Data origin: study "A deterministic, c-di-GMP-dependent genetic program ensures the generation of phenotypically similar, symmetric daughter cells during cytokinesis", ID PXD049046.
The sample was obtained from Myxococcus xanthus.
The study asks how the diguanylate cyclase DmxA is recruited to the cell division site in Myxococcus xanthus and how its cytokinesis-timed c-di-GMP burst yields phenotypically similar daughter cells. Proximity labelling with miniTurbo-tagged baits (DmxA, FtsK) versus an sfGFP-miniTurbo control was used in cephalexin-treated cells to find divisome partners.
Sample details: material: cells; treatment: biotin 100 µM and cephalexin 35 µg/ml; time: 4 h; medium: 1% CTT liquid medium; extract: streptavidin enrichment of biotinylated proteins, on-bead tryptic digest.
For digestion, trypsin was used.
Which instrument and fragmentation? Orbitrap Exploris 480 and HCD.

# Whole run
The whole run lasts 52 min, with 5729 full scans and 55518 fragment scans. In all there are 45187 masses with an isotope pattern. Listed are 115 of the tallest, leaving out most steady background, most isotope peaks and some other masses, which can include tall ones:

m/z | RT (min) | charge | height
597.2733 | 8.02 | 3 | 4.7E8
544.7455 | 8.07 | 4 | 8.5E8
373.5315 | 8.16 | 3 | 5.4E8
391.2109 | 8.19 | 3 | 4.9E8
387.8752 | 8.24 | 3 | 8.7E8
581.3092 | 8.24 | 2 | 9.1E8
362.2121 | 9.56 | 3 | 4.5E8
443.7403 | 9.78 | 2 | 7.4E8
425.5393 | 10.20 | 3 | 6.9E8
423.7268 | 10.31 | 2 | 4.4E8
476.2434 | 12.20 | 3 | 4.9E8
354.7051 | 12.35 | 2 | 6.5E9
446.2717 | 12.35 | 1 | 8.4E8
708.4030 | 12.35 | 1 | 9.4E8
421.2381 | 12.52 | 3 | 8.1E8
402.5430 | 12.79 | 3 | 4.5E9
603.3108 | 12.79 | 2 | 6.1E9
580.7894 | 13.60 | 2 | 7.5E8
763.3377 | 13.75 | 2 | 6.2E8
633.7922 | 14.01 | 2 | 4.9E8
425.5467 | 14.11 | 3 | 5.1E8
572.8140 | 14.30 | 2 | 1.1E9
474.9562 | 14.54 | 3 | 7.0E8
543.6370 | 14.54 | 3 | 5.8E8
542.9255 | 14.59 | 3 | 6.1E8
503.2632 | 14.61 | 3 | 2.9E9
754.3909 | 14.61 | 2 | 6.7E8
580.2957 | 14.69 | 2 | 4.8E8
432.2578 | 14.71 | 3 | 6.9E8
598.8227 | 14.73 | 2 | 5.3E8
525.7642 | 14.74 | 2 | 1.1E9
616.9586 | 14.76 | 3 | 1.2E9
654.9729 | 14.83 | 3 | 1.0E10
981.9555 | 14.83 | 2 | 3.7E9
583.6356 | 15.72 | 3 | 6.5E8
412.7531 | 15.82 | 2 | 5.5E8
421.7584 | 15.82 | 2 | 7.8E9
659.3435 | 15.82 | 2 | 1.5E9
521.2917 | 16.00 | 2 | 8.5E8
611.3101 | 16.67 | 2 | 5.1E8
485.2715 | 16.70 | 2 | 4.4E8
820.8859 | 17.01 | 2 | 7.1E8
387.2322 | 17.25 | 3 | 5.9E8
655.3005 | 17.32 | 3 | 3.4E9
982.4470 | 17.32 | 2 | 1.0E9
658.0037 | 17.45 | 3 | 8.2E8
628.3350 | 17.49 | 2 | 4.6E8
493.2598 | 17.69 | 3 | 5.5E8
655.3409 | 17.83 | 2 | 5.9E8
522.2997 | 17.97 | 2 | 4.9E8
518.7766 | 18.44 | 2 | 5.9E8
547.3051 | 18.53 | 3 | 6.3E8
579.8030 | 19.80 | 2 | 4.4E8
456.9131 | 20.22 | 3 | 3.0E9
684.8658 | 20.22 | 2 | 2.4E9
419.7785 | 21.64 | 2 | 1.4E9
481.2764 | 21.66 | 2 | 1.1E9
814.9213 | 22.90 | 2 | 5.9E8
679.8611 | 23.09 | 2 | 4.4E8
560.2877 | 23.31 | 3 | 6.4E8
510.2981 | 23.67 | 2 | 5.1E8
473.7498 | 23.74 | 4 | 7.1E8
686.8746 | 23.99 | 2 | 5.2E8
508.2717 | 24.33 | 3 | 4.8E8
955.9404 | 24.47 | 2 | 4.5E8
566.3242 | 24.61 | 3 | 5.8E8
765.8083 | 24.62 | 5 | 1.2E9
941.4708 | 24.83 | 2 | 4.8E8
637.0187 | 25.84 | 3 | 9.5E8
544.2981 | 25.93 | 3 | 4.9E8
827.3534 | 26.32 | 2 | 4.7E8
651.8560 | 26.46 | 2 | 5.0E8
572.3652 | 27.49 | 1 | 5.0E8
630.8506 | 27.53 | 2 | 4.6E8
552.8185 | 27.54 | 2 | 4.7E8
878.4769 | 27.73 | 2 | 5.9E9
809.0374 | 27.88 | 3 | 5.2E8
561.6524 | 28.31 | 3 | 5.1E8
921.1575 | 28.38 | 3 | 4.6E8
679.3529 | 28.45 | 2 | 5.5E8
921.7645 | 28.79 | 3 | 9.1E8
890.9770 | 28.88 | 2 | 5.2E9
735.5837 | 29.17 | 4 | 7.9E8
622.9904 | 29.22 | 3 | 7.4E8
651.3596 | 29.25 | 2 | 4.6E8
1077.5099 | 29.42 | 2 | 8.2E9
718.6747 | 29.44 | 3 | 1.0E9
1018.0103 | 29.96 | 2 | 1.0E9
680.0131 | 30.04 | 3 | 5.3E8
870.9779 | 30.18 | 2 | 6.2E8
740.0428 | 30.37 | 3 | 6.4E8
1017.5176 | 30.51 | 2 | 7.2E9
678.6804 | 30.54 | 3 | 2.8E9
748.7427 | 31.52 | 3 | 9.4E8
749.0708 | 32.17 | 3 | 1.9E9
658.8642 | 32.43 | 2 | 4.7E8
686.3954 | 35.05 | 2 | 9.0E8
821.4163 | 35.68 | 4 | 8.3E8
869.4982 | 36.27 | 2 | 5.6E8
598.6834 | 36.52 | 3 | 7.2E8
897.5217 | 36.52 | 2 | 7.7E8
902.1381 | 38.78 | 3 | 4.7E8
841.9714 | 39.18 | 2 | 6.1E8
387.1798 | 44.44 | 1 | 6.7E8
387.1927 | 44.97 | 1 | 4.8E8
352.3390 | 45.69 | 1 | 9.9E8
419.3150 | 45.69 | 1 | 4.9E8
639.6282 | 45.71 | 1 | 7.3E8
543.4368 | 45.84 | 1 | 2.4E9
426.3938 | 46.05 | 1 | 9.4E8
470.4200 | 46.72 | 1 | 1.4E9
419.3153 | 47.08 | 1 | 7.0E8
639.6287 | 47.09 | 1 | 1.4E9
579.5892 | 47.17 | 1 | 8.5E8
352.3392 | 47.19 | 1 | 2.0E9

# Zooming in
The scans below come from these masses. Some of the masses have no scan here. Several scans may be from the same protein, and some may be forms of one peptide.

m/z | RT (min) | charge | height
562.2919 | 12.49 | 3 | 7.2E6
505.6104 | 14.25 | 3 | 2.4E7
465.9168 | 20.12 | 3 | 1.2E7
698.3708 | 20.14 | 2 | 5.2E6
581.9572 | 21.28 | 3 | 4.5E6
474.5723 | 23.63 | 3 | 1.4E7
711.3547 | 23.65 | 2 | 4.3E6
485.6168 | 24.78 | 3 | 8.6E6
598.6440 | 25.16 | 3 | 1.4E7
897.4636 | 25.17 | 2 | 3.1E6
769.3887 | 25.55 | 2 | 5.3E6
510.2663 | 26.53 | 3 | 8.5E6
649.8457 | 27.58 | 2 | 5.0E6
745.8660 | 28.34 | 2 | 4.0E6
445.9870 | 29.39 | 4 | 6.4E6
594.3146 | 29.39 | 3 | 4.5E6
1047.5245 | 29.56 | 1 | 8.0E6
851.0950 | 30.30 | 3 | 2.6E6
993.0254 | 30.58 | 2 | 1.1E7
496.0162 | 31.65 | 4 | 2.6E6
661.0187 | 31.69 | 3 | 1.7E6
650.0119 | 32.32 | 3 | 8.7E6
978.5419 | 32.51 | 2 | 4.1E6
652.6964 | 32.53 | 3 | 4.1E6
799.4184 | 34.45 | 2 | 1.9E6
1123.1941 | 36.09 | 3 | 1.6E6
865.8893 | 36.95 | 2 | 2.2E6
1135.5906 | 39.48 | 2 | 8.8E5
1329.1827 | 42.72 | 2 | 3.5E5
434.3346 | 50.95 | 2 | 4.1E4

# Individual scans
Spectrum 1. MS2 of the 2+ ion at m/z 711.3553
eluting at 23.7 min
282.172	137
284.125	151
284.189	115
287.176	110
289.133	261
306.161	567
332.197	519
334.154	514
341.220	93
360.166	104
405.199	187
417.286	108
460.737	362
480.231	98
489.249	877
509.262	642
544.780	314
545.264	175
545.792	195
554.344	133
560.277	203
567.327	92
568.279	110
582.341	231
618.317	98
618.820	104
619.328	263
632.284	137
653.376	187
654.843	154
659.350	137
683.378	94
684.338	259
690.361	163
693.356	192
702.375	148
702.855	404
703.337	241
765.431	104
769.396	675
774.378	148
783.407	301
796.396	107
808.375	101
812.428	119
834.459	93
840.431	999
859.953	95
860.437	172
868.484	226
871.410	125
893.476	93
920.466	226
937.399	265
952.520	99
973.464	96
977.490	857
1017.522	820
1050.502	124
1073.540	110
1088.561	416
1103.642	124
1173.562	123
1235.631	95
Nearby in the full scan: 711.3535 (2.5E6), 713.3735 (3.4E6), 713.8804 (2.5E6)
Ranking:
* WFAPHVAYTMAK (high)
Identified fragments: 684.34: y6, 783.41: y7, 920.47: y8, 460.74: y8^2+, 1017.52: y9, 509.26: y9^2+, 1088.56: y10, 544.78: y10^2+, 1235.63: y11, 618.32: y11^2+, 334.15: b2, 405.20: b3, 1073.54: b9, 306.16: a2, 702.86: parent-NH3^2+, 618.82: y11^2+ isotope

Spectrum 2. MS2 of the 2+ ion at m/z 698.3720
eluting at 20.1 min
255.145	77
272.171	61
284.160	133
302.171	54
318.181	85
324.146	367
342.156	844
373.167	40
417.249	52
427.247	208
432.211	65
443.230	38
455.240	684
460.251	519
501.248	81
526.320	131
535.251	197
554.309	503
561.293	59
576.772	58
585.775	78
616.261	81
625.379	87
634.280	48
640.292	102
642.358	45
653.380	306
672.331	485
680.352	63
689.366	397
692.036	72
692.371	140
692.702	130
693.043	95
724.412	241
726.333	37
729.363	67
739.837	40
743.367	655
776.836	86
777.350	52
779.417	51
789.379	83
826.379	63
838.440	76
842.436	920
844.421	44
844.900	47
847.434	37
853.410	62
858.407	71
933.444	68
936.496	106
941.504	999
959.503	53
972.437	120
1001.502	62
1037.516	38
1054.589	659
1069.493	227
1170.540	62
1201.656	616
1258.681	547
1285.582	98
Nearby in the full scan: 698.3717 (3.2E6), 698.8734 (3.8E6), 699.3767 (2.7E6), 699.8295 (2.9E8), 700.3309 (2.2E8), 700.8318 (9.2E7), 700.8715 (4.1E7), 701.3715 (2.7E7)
Ranking:
* HGFIVVAPDTSPR (high)
Identified fragments: 272.17: y2, 460.25: y4, 672.33: y6, 743.37: y7, 842.44: y8, 941.50: y9, 1054.59: y10, 1201.66: y11, 1258.68: y12, 342.16: b3, 455.24: b4, 554.31: b5, 653.38: b6, 724.41: b7, 936.50: b9, 255.15: y2-NH3, 324.15: b3-H2O, 427.25: a4, 625.38: a6, 689.37: parent-H2O^2+, 318.18: internal GFI, 417.25: internal GFIV

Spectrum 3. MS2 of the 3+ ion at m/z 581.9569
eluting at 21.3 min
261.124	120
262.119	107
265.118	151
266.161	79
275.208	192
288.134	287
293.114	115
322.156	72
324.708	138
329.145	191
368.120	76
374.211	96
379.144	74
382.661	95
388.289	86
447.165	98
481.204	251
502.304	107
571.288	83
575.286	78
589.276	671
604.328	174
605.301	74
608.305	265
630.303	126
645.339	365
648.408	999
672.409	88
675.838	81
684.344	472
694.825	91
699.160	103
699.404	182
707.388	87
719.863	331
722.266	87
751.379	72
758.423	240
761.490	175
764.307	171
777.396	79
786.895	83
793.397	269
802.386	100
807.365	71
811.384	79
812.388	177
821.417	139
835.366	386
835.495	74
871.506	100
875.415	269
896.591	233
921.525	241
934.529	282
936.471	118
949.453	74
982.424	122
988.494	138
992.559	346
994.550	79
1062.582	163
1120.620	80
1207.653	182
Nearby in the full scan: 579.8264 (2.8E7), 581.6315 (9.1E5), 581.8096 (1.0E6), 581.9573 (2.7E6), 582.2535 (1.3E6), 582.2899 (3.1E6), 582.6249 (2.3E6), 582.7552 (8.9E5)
Ranking:
* GTFAC[Carbamidomethyl]SQAC[Carbamidomethyl]IPYLKK (high)
Identified fragments: 275.21: y2, 388.29: y3, 648.41: y5, 324.71: y5^2+, 761.49: y6, 921.53: y7, 992.56: y8, 1120.62: y9, 1207.65: y10, 604.33: y10^2+, 684.34: y11^2+, 719.86: y12^2+, 793.40: y13^2+, 288.13: b3-H2O, 379.14: internal FAC[Carbamidomethyl], 447.17: internal AC[Carbamidomethyl]SQ, 502.30: internal PYLK

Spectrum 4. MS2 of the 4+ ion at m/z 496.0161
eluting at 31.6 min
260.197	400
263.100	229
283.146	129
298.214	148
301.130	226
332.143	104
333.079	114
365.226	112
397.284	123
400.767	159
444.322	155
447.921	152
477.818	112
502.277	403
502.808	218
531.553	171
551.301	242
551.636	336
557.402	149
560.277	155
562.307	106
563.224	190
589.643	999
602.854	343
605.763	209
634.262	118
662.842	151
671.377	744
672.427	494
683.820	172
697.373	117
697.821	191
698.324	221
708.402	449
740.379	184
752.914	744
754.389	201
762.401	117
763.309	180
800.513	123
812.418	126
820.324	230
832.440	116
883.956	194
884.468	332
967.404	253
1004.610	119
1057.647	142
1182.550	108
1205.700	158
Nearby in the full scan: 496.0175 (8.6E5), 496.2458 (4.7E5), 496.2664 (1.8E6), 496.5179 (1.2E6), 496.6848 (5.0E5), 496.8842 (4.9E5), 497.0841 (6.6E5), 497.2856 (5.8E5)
Ranking:
* TIDFYHAEGFKDLAILK (high)
Identified fragments: 260.20: y2, 444.32: y4, 557.40: y5, 672.43: y6, 800.51: y7, 400.77: y7^2+, 1004.61: y9, 502.81: y9^2+, 602.85: y11^2+, 671.38: y12^2+, 447.92: y12^3+, 752.91: y13^2+, 502.28: y13^3+, 551.30: y14^3+, 883.96: y15^2+, 589.64: y15^3+, 298.21: internal LAI, 301.13: internal YH, 563.22: internal DFYH, 551.64: y14^3+ isotope

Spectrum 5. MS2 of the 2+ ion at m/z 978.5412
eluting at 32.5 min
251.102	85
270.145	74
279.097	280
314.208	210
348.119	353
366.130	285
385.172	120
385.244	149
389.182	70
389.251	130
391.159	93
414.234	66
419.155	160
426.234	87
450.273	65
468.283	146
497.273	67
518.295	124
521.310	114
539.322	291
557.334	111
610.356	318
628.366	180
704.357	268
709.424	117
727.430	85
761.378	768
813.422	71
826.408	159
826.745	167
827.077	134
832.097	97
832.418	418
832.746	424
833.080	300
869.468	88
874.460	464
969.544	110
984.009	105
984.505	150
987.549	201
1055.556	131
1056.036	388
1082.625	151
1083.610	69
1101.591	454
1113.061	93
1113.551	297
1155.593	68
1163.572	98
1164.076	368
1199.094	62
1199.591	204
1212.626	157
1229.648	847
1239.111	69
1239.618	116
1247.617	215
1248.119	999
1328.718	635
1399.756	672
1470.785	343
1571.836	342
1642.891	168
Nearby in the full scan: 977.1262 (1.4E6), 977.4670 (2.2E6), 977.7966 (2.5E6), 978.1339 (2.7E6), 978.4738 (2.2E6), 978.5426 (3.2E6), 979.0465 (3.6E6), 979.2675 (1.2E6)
Ranking:
* TVIATAAVQNLLGGEETIR (high)
Identified fragments: 389.25: y3, 518.30: y4, 704.36: y6, 761.38: y7, 874.46: y8, 987.55: y9, 1101.59: y10, 1229.65: y11, 1328.72: y12, 1399.76: y13, 1470.79: y14, 1571.84: y15, 1642.89: y16, 314.21: b3, 385.24: b4, 557.33: b6, 628.37: b7, 727.43: b8, 969.54: b10, 1082.63: b11, 1212.63: y11-NH3, 813.42: y16-NH3^2+, 869.47: y17-H2O^2+, 468.28: b5-H2O, 539.32: b6-H2O, 610.36: b7-H2O, 709.42: b8-H2O

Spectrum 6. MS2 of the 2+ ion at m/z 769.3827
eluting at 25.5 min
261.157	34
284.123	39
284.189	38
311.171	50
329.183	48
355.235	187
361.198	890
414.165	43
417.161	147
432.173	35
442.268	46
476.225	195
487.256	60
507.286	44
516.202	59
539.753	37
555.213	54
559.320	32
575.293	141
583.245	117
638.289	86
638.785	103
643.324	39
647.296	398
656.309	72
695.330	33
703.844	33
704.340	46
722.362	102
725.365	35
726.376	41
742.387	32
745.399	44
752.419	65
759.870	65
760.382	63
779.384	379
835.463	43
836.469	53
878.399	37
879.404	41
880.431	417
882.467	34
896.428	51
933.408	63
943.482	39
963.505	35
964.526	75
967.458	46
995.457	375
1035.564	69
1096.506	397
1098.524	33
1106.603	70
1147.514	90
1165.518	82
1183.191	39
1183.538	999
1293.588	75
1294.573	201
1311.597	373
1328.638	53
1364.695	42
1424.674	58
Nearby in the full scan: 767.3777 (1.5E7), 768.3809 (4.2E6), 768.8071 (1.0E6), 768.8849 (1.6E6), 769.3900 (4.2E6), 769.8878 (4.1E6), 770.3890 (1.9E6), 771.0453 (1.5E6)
Ranking:
* ILQSTDTGFVDWR (high)
Identified fragments: 361.20: y2, 476.23: y3, 575.29: y4, 722.36: y5, 779.38: y6, 880.43: y7, 995.46: y8, 1096.51: y9, 1183.54: y10, 1311.60: y11, 1424.67: y12, 355.24: b3, 442.27: b4, 539.75: y9-H2O^2+, 1165.52: y10-H2O, 1293.59: y11-H2O, 1294.57: y11-NH3, 647.30: y11-H2O^2+, 703.84: y12-H2O^2+, 760.38: parent-H2O^2+, 311.17: internal LQS-H2O, 329.18: internal LQS, 432.17: internal QSTD, 704.34: y12-H2O^2+ isotope

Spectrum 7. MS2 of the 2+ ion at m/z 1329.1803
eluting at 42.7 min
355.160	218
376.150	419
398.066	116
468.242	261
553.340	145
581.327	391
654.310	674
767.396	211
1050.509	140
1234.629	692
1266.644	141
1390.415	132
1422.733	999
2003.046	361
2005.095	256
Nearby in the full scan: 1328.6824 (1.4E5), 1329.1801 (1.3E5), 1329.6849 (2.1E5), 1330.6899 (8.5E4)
Ranking:
* GVGVTDFDKYQLVPGAELLPDYFI via the M+1 peak (low)
Identified fragments: 654.31: y5, 767.40: y6, 1234.63: y11, 1422.73: b13, 2003.05: b19, 355.16: internal PGAE, 376.15: internal PDY, 468.24: internal PGAEL, 581.33: internal PGAELL

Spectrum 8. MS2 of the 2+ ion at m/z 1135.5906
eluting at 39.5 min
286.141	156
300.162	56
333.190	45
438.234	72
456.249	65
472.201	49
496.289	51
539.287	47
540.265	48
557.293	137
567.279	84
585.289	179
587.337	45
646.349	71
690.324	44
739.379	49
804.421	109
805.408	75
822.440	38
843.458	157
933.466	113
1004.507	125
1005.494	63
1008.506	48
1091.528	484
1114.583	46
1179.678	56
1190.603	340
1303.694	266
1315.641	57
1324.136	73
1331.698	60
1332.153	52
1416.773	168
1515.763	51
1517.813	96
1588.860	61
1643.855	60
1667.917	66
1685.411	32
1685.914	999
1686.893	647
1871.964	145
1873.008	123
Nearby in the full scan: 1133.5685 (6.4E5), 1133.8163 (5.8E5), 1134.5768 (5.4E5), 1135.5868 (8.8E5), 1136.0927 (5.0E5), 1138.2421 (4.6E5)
Ranking:
* EGVLGEPATLLVSAESAAELASR (fairly high)
Identified fragments: 333.19: y3, 646.35: y6, 804.42: y8, 933.47: y9, 1004.51: y10, 1091.53: y11, 1190.60: y12, 1303.69: y13, 1416.77: y14, 1517.81: y15, 1588.86: y16, 1685.91: y17, 843.46: y17^2+, 1871.96: y19, 286.14: b3, 456.25: b5, 585.29: b6, 1179.68: b12, 1667.92: y17-H2O, 438.23: b5-H2O, 567.28: b6-H2O, 557.29: a6

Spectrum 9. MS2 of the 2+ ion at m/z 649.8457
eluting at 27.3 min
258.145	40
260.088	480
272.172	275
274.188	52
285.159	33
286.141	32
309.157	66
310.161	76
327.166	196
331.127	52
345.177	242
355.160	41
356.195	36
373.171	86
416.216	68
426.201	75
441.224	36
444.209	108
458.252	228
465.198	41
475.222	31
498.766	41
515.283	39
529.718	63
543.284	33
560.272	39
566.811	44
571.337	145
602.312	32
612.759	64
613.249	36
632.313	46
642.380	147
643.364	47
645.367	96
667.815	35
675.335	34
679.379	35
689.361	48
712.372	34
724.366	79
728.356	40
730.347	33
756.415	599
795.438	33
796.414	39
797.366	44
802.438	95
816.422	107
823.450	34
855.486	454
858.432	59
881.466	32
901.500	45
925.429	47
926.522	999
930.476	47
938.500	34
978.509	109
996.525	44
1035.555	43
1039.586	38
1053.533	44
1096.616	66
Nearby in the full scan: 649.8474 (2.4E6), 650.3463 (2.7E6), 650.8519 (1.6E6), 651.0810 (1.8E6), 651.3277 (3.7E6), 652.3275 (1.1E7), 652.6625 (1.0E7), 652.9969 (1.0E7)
Ranking:
* SDGIAVNAIWPR (high)
Identified fragments: 272.17: y2, 458.25: y3, 571.34: y4, 642.38: y5, 756.42: y6, 855.49: y7, 926.52: y8, 1096.62: y10, 260.09: b3, 373.17: b4, 444.21: b5, 543.28: b6, 728.36: b8, 441.22: y3-NH3, 355.16: b4-H2O, 426.20: b5-H2O, 345.18: a4, 416.22: a5, 515.28: a6, 285.16: internal AVN, 286.14: internal DGI, 356.20: internal AVNA

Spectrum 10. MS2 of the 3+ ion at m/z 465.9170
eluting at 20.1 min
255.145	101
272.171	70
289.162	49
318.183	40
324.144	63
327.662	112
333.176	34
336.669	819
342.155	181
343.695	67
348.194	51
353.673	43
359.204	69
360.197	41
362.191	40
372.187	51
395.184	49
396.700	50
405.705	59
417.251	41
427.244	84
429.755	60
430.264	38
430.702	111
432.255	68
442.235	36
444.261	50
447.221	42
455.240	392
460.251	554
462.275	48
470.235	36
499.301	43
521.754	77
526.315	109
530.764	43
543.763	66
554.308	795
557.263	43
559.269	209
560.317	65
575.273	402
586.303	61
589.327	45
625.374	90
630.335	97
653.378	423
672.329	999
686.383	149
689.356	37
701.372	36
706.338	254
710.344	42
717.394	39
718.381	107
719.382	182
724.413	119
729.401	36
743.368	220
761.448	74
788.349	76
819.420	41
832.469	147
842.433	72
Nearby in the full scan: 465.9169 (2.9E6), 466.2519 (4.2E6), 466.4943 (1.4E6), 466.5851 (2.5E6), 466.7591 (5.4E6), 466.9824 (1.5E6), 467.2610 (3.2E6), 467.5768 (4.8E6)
Same neutral mass as scan 2, in a different charge state and at about the same time. Shared peaks include scan 2's b5, b6, b7, y2, y4, y6, y7 and y8.
Ranking:
* HGFIVVAPDTSPR (high)
Identified fragments: 272.17: y2, 359.20: y3, 460.25: y4, 575.27: y5, 672.33: y6, 336.67: y6^2+, 743.37: y7, 372.19: y7^2+, 842.43: y8, 342.16: b3, 455.24: b4, 554.31: b5, 653.38: b6, 724.41: b7, 255.15: y2-NH3, 557.26: y5-H2O, 327.66: y6-H2O^2+, 324.14: b3-H2O, 318.18: b6-H2O^2+, 427.24: a4, 526.32: a5, 417.25: internal GFIV

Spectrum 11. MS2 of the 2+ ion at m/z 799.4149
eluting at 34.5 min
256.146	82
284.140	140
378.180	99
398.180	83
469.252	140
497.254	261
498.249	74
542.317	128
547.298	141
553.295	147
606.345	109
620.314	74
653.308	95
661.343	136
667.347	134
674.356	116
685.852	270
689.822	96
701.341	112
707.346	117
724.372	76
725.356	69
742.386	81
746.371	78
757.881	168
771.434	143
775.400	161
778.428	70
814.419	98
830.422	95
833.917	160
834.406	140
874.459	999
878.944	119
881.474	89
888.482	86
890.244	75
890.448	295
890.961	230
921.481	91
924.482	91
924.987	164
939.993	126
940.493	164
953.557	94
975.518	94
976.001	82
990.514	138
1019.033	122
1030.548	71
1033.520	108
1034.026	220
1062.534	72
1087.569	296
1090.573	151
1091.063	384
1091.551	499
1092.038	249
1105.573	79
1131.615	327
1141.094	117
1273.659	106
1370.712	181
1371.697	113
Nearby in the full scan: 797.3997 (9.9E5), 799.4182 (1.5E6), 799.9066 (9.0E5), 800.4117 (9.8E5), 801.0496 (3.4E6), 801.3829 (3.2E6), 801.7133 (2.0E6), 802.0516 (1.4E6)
Ranking:
* NLPWGGVPMVPQFR (high)
Identified fragments: 547.30: y4, 874.46: y7, 1030.55: y9, 1087.57: y10, 1273.66: y11, 1370.71: y12, 685.85: y12^2+, 742.39: y13^2+, 724.37: b7, 707.35: b7-NH3, 1033.52: b10-H2O, 398.18: internal PWGG

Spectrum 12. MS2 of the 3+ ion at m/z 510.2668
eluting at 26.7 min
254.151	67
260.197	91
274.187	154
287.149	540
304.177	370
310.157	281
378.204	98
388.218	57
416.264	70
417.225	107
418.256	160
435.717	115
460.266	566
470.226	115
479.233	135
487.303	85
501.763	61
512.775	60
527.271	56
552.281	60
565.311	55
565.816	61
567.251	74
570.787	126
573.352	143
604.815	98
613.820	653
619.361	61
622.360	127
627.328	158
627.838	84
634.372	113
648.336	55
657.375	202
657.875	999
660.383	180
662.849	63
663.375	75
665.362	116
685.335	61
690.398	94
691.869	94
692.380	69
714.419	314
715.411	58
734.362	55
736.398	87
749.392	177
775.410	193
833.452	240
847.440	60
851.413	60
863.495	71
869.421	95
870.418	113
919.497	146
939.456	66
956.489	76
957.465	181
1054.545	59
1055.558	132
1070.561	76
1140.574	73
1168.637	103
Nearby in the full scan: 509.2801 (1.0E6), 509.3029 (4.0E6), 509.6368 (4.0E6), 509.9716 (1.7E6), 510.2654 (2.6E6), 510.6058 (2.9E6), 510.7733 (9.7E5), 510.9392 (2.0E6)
Ranking: not identified

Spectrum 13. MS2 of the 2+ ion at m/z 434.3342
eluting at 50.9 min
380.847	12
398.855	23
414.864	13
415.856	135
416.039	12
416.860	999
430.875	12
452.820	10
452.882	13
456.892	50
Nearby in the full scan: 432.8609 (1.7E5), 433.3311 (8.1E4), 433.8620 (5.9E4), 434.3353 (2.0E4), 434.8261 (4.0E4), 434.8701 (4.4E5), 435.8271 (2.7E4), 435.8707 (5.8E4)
Ranking: unidentified

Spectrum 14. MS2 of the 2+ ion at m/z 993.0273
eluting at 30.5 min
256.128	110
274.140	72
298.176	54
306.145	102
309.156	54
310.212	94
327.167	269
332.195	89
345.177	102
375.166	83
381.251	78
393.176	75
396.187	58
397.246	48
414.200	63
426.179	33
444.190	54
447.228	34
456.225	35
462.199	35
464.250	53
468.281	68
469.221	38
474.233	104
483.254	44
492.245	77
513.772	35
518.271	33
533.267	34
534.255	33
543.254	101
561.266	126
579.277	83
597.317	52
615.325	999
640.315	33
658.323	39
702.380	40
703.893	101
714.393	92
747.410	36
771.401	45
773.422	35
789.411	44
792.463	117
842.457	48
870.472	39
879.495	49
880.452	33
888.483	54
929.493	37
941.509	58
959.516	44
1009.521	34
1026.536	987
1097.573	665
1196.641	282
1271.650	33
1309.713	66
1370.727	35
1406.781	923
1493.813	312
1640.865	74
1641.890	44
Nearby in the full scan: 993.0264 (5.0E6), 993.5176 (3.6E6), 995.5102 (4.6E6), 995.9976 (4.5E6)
Ranking:
* SVSAFSPIVAPSQVPWGQK (high)
Identified fragments: 332.20: y3, 518.27: y4, 615.33: y5, 714.39: y6, 842.46: y7, 1026.54: y9, 513.77: y9^2+, 1097.57: y10, 1196.64: y11, 1406.78: y13, 703.89: y13^2+, 1493.81: y14, 747.41: y14^2+, 1640.87: y15, 274.14: b3, 345.18: b4, 492.25: b5, 579.28: b6, 789.41: b8, 888.48: b9, 959.52: b10, 1370.73: b14, 256.13: b3-H2O, 327.17: b4-H2O, 474.23: b5-H2O, 561.27: b6-H2O, 658.32: b7-H2O, 771.40: b8-H2O, 870.47: b9-H2O, 941.51: b10-H2O, 464.25: a5, 298.18: internal SPI, 306.15: internal SAF, 310.21: internal PIV, 381.25: internal PIVA, 393.18: internal SAFS, 397.25: internal SPIV, 469.22: internal PWGQ

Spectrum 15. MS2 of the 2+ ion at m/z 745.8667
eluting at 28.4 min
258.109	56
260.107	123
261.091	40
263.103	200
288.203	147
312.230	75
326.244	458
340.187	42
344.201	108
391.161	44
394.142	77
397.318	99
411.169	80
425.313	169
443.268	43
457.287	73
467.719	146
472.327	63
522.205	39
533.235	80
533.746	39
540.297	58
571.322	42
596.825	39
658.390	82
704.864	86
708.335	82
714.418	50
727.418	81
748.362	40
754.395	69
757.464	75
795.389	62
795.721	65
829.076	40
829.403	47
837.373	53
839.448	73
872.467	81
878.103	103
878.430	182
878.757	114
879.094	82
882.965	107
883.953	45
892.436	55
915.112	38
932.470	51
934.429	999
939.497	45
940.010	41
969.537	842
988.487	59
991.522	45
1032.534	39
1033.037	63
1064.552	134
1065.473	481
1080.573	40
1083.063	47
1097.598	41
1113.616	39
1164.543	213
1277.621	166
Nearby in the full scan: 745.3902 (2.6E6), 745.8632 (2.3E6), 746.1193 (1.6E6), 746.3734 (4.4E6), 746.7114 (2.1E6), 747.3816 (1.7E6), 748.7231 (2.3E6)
Ranking:
* FDMQPDVADAIIR (high)
Identified fragments: 288.20: y2, 472.33: y4, 658.39: y6, 757.46: y7, 969.54: y9, 1097.60: y10, 263.10: b2, 394.14: b3, 522.21: b4, 1080.57: y10-NH3, 540.30: y10-H2O^2+, 258.11: internal ADA
Probable second peptide in the scan: LVLVMPESMSVER, 2+, precursor 745.39. Ions: 326.24: b3, 425.31: b4, 708.34: y6, 837.37: y7, 934.43: y8, 1065.47: y9, 1164.54: y10, 1277.62: y11

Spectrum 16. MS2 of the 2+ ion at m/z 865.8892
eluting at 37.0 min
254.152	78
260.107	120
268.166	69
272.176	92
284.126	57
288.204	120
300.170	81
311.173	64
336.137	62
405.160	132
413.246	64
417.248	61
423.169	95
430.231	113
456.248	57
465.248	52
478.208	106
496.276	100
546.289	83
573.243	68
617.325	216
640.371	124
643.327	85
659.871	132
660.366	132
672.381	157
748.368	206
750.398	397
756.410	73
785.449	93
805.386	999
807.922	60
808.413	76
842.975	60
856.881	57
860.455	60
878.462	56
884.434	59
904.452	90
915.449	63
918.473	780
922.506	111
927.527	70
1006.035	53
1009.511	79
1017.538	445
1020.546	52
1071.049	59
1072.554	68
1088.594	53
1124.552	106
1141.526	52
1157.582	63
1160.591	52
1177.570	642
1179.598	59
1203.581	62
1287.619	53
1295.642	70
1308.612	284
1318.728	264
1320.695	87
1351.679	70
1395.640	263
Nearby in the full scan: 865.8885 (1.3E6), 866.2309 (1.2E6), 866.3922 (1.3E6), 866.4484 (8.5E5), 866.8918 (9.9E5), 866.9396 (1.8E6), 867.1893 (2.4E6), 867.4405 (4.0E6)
Ranking:
* FGMSMC[Carbamidomethyl]VLGMAEELR (high)
Identified fragments: 288.20: y2, 417.25: y3, 546.29: y4, 617.33: y5, 748.37: y6, 805.39: y7, 918.47: y8, 1017.54: y9, 1177.57: y10, 1308.61: y11, 1395.64: y12, 336.14: b3, 423.17: b4, 405.16: b4-H2O, 856.88: parent-H2O^2+, 260.11: internal C[Carbamidomethyl]V

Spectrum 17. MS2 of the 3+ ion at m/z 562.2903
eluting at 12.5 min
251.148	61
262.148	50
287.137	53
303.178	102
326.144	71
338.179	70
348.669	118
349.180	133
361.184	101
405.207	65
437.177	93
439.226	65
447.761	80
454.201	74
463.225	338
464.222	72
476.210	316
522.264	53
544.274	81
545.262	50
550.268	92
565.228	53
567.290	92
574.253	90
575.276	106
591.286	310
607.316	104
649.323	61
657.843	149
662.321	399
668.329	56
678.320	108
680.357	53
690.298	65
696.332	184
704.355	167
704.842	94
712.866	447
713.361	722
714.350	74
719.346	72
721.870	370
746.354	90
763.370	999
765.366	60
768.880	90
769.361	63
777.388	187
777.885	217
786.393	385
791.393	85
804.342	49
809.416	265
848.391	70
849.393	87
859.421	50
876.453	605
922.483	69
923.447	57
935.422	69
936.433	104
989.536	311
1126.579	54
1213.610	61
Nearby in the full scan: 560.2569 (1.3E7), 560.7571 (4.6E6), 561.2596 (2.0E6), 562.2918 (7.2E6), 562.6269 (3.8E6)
Ranking:
* LEQTSHLITAQNSSR (high)
Identified fragments: 262.15: y2, 349.18: y3, 463.23: y4, 591.29: y5, 662.32: y6, 763.37: y7, 876.45: y8, 989.54: y9, 607.32: y11^2+, 657.84: y12^2+, 721.87: y13^2+, 786.39: y14^2+, 696.33: b6, 348.67: b6^2+, 809.42: b7, 405.21: b7^2+, 574.25: y5-NH3, 287.14: y5-H2O^2+, 859.42: y8-NH3, 649.32: y12-NH3^2+, 712.87: y13-H2O^2+, 713.36: y13-NH3^2+, 777.39: y14-H2O^2+, 777.89: y14-NH3^2+, 678.32: b6-H2O, 251.15: internal HL, 326.14: internal TSH, 338.18: internal SHL, 454.20: internal QTSH

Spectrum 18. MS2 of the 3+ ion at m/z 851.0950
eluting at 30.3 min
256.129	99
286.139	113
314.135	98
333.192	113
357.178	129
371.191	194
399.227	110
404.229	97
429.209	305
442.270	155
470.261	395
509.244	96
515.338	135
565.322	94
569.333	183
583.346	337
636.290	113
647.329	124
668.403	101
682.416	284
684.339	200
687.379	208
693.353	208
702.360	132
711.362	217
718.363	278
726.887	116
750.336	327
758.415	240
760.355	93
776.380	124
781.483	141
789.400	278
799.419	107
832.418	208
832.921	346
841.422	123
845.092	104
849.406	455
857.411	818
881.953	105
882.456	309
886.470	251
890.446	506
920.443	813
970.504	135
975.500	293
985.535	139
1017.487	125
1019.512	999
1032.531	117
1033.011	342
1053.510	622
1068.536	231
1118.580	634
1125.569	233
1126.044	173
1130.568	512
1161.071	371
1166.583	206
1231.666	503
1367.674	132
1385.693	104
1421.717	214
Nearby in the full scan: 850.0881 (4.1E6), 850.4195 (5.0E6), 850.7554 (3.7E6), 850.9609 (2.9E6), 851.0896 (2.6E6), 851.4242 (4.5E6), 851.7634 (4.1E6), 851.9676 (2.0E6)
Ranking:
* TTEPHPK[Biotin]LPGTIYTAAEEIEK (low)
Identified fragments: 647.33: y5, 718.36: y6, 789.40: y7, 890.45: y8, 1053.51: y9, 1166.58: y10, 1421.72: y13, 711.36: y13^2+, 1017.49: b7, 509.24: b7^2+, 1130.57: b8, 1385.69: b11, 693.35: b11^2+, 881.95: b14^2+, 702.36: y13-H2O^2+, 314.14: b3-H2O, 1367.67: b11-H2O, 684.34: b11-H2O^2+, 845.09: parent-H2O^3+, 256.13: internal PGT

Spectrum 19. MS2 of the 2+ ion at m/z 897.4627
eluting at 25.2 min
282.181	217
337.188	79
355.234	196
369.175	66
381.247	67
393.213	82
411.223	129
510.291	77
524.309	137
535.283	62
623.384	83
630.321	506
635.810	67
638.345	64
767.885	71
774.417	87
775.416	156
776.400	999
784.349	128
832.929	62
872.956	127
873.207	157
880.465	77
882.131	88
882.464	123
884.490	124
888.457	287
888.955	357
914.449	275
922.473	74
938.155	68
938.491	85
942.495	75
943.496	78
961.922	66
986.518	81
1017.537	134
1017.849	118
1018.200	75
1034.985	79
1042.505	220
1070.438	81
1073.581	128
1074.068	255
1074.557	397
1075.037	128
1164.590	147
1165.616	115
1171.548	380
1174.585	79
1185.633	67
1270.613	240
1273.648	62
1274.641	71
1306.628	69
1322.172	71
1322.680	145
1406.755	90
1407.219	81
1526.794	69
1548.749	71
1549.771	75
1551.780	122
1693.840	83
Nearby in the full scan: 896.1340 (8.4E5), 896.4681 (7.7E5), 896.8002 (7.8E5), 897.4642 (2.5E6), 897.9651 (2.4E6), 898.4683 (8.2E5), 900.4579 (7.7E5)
Ranking:
* ELPALVEQHFPATDAR (high)
Identified fragments: 630.32: y6, 914.45: y8, 1042.51: y9, 1171.55: y10, 1270.61: y11, 635.81: y11^2+, 1551.78: y14, 776.40: y14^2+, 832.93: y15^2+, 411.22: b4, 524.31: b5, 623.38: b6, 880.47: b8, 1017.54: b9, 1164.59: b10, 1548.75: b14, 767.89: y14-NH3^2+, 393.21: b4-H2O, 888.46: parent-H2O^2+, 888.96: parent-NH3^2+, 282.18: internal LPA, 381.25: internal PALV, 510.29: internal PALVE

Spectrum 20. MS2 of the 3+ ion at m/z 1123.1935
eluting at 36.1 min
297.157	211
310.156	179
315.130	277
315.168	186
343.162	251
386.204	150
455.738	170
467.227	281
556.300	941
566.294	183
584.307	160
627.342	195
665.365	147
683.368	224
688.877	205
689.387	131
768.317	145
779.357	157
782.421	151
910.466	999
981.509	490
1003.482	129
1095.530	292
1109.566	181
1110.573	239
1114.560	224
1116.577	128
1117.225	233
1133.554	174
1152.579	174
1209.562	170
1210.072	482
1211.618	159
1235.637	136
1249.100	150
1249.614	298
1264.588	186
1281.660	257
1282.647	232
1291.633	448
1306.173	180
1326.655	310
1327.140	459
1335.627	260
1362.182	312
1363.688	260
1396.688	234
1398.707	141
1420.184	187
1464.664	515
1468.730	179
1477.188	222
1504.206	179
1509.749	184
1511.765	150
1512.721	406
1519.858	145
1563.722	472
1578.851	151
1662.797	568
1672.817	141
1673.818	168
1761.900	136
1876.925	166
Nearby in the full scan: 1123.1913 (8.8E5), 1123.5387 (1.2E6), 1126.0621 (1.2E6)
Ranking:
* GDAVANDAAYDLGQ[Deamidated]GAGFYLDATQAPWAPHFR via the M+1 peak (very low)
* GDAVAN[Deamidated]DAAYDLGQGAGFYLDATQAPWAPHFR via the M+1 peak (very low)
* GDAVANDAAYDLGQGAGFYLDATQAPWAPHFR via the M+2 peak (very low)
Identified fragments, assuming the first: 556.30: y4, 627.34: y5, 910.47: y7, 455.74: y7^2+, 981.51: y8, 1109.57: y9, 1281.66: y11, 1396.69: y12, 1509.75: y13, 1672.82: y14, 1876.93: y16, 1152.58: y21^2+, 1210.07: y22^2+, 1291.63: y23^2+, 1327.14: y24^2+, 1420.18: y26^2+, 1477.19: y27^2+, 1512.72: y28^2+, 343.16: b4, 1504.21: y28-NH3^2+, 768.32: b9-NH3, 315.17: a4, 297.16: internal QAP, 315.13: internal GQ[Deamidated]GA, 1110.57: y9 isotope, 1673.82: y14 isotope

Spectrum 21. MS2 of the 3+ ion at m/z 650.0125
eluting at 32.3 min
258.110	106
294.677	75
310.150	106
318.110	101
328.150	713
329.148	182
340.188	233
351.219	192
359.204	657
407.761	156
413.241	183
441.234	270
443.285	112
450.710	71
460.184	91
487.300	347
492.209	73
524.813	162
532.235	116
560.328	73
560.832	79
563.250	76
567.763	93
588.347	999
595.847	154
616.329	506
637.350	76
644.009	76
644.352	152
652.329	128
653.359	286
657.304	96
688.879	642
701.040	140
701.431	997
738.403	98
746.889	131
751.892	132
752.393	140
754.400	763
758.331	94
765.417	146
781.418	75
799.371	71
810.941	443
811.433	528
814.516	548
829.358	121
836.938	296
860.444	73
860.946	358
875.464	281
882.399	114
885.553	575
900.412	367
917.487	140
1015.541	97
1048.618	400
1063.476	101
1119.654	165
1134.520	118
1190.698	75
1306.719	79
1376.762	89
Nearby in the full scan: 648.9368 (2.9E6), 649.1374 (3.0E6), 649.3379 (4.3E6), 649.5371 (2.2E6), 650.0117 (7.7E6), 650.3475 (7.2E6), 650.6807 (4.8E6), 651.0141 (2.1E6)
Ranking:
* TPEIMADAAYAILTKPSR (high)
Identified fragments: 359.20: y3, 487.30: y4, 588.35: y5, 294.68: y5^2+, 701.43: y6, 351.22: y6^2+, 814.52: y7, 407.76: y7^2+, 885.55: y8, 443.29: y8^2+, 1048.62: y9, 524.81: y9^2+, 1119.65: y10, 560.33: y10^2+, 1190.70: y11, 595.85: y11^2+, 653.36: y12^2+, 1376.76: y13, 688.88: y13^2+, 754.40: y14^2+, 810.94: y15^2+, 875.46: y16^2+, 616.33: y17^3+, 328.15: b3, 441.23: b4, 758.33: b7, 900.41: b9, 1063.48: b10, 1134.52: b11, 644.35: y12-H2O^2+, 882.40: b9-H2O, 413.24: a4, 644.01: parent-H2O^3+, 258.11: internal ADA, 318.11: internal MAD, 329.15: internal ADAA, 340.19: internal PEI, 560.83: y10^2+ isotope

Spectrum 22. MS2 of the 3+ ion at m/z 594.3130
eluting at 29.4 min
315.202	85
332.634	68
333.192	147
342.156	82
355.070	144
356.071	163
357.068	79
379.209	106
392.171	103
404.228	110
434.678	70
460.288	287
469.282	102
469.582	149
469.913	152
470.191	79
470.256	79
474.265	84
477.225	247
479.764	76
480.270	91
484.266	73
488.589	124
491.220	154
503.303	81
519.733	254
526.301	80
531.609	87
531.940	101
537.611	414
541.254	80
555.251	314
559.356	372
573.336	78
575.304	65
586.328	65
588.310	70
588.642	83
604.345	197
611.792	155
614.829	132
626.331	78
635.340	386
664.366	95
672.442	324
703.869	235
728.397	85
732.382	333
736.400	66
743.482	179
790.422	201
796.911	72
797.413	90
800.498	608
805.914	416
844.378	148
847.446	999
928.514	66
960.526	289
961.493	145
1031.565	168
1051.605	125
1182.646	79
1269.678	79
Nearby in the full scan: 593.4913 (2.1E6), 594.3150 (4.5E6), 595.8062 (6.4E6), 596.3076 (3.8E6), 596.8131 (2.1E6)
Ranking:
* GIFGHSMGGHGALVTALR (high)
Identified fragments: 460.29: y4, 559.36: y5, 672.44: y6, 743.48: y7, 800.50: y8, 469.28: y9^2+, 1051.61: y11, 526.30: y11^2+, 1182.65: y12, 1269.68: y13, 635.34: y13^2+, 703.87: y14^2+, 732.38: y15^2+, 488.59: y15^3+, 805.91: y16^2+, 537.61: y16^3+, 575.30: y17^3+, 844.38: b9, 491.22: b10^2+, 519.73: b11^2+, 555.25: b12^2+, 611.79: b13^2+, 626.33: y13-H2O^2+, 796.91: y16-H2O^2+, 588.31: parent-H2O^3+, 588.64: parent-NH3^3+, 342.16: internal FGH, 379.21: internal HGAL, 797.41: y16-H2O^2+ isotope

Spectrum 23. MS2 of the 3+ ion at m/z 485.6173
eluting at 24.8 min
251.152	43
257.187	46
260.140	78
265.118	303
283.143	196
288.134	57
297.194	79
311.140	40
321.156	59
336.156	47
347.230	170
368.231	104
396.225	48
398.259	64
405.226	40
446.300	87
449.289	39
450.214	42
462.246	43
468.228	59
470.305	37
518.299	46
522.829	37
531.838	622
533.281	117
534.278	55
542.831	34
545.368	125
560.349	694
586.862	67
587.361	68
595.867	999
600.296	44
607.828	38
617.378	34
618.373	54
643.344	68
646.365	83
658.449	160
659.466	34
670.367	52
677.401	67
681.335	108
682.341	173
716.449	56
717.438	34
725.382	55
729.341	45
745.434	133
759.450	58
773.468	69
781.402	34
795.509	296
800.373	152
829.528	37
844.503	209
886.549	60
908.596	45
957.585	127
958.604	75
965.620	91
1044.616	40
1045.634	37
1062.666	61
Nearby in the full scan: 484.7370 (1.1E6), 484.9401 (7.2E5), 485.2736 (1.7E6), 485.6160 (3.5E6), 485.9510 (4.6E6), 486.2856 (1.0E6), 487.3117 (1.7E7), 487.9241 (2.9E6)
Ranking:
* TYAGPGLHIVVLSK (high)
Identified fragments: 347.23: y3, 446.30: y4, 545.37: y5, 658.45: y6, 795.51: y7, 398.26: y7^2+, 908.60: y8, 965.62: y9, 1062.67: y10, 531.84: y10^2+, 560.35: y11^2+, 595.87: y12^2+, 677.40: y13^2+, 265.12: b2, 336.16: b3, 1045.63: y10-NH3, 522.83: y10-H2O^2+, 586.86: y12-H2O^2+, 251.15: internal LH, 283.14: internal AGPG, 405.23: internal PGLH, 449.29: internal HIVV, 617.38: internal PGLHIV, 587.36: y12-H2O^2+ isotope

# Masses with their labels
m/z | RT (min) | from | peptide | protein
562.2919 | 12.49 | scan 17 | LEQTSHLITAQNSSR | Radical SAM protein (A0A7Y4IL08)
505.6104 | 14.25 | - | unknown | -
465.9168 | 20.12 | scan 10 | HGFIVVAPDTSPR | fghA
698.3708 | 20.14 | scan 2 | HGFIVVAPDTSPR | fghA
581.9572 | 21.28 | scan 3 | GTFAC[Carbamidomethyl]SQAC[Carbamidomethyl]IPYLKK | Oxidoreductase, short chain dehydrogenase/reductase family (Q1CW00)
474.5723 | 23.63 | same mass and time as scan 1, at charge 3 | WFAPHVAYTMAK | Oxidoreductase, short chain dehydrogenase/reductase family (Q1CW00)
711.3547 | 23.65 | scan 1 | WFAPHVAYTMAK | Oxidoreductase, short chain dehydrogenase/reductase family (Q1CW00)
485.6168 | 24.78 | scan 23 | TYAGPGLHIVVLSK | Radical SAM protein (A0A7Y4IL08)
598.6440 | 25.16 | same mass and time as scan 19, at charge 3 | ELPALVEQHFPATDAR | fghA
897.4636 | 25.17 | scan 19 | ELPALVEQHFPATDAR | fghA
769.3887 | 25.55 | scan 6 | ILQSTDTGFVDWR | Radical SAM protein (A0A7Y4IL08)
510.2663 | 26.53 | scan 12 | unknown | -
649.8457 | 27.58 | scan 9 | SDGIAVNAIWPR | Oxidoreductase, short chain dehydrogenase/reductase family (Q1CW00)
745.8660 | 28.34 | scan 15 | FDMQPDVADAIIR | Radical SAM protein (A0A7Y4IL08)
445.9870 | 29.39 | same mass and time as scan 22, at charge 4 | GIFGHSMGGHGALVTALR | fghA
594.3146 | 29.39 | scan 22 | GIFGHSMGGHGALVTALR | fghA
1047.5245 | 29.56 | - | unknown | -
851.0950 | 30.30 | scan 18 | TTEPHPK[Biotin]LPGTIYTAAEEIEK (only a guess) | Oxidoreductase, short chain dehydrogenase/reductase family (Q1CW00), if the peptide is right
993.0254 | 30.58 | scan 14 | SVSAFSPIVAPSQVPWGQK | fghA
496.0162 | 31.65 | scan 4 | TIDFYHAEGFKDLAILK | Radical SAM protein (A0A7Y4IL08)
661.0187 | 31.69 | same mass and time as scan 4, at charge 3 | TIDFYHAEGFKDLAILK | Radical SAM protein (A0A7Y4IL08)
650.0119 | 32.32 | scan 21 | TPEIMADAAYAILTKPSR | Oxidoreductase, short chain dehydrogenase/reductase family (Q1CW00)
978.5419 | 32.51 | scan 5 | TVIATAAVQNLLGGEETIR | Oxidoreductase, short chain dehydrogenase/reductase family (Q1CW00)
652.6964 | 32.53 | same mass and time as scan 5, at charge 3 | TVIATAAVQNLLGGEETIR | Oxidoreductase, short chain dehydrogenase/reductase family (Q1CW00)
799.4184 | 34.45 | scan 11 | NLPWGGVPMVPQFR | VWA domain-containing protein (A0A4Y6CBL6)
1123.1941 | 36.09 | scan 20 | GDAVANDAAYDLGQ[Deamidated]GAGFYLDATQAPWAPHFR via the M+1 peak (uncertain) | fghA
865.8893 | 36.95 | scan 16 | FGMSMC[Carbamidomethyl]VLGMAEELR | Oxidoreductase, short chain dehydrogenase/reductase family (Q1CW00)
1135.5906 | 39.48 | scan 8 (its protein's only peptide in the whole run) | EGVLGEPATLLVSAESAAELASR | histidine kinase (Q1DFA3) (rests on one peptide)
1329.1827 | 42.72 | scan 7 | GVGVTDFDKYQLVPGAELLPDYFI via the M+1 peak (uncertain) | Oxidoreductase, short chain dehydrogenase/reductase family (Q1CW00), if the peptide is right
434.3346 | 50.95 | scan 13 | unknown | -

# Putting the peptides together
- Scans 1, 3, 5, 9, 16 and 21: 6 peptides of Oxidoreductase, short chain dehydrogenase/reductase family (MXAN_7310, Q1CW00). These scans cover residues 124-138, 157-214 and 218-235 of its 273 residues. Scans 7 and 18 may belong here too.
- Scans 2, 10, 14, 19, 20 and 22: 5 peptides of S-formylglutathione hydrolase (fghA, Q1CWL7). These scans cover residues 73-117, 125-158 and 165-183 of its 283 residues.
- Scans 4, 6, 15, 17 and 23: 5 peptides of Radical SAM protein (HNV28_23360, A0A7Y4IL08). These scans cover residues 60-74, 86-99, 122-134, 265-281 and 334-346 of its 501 residues.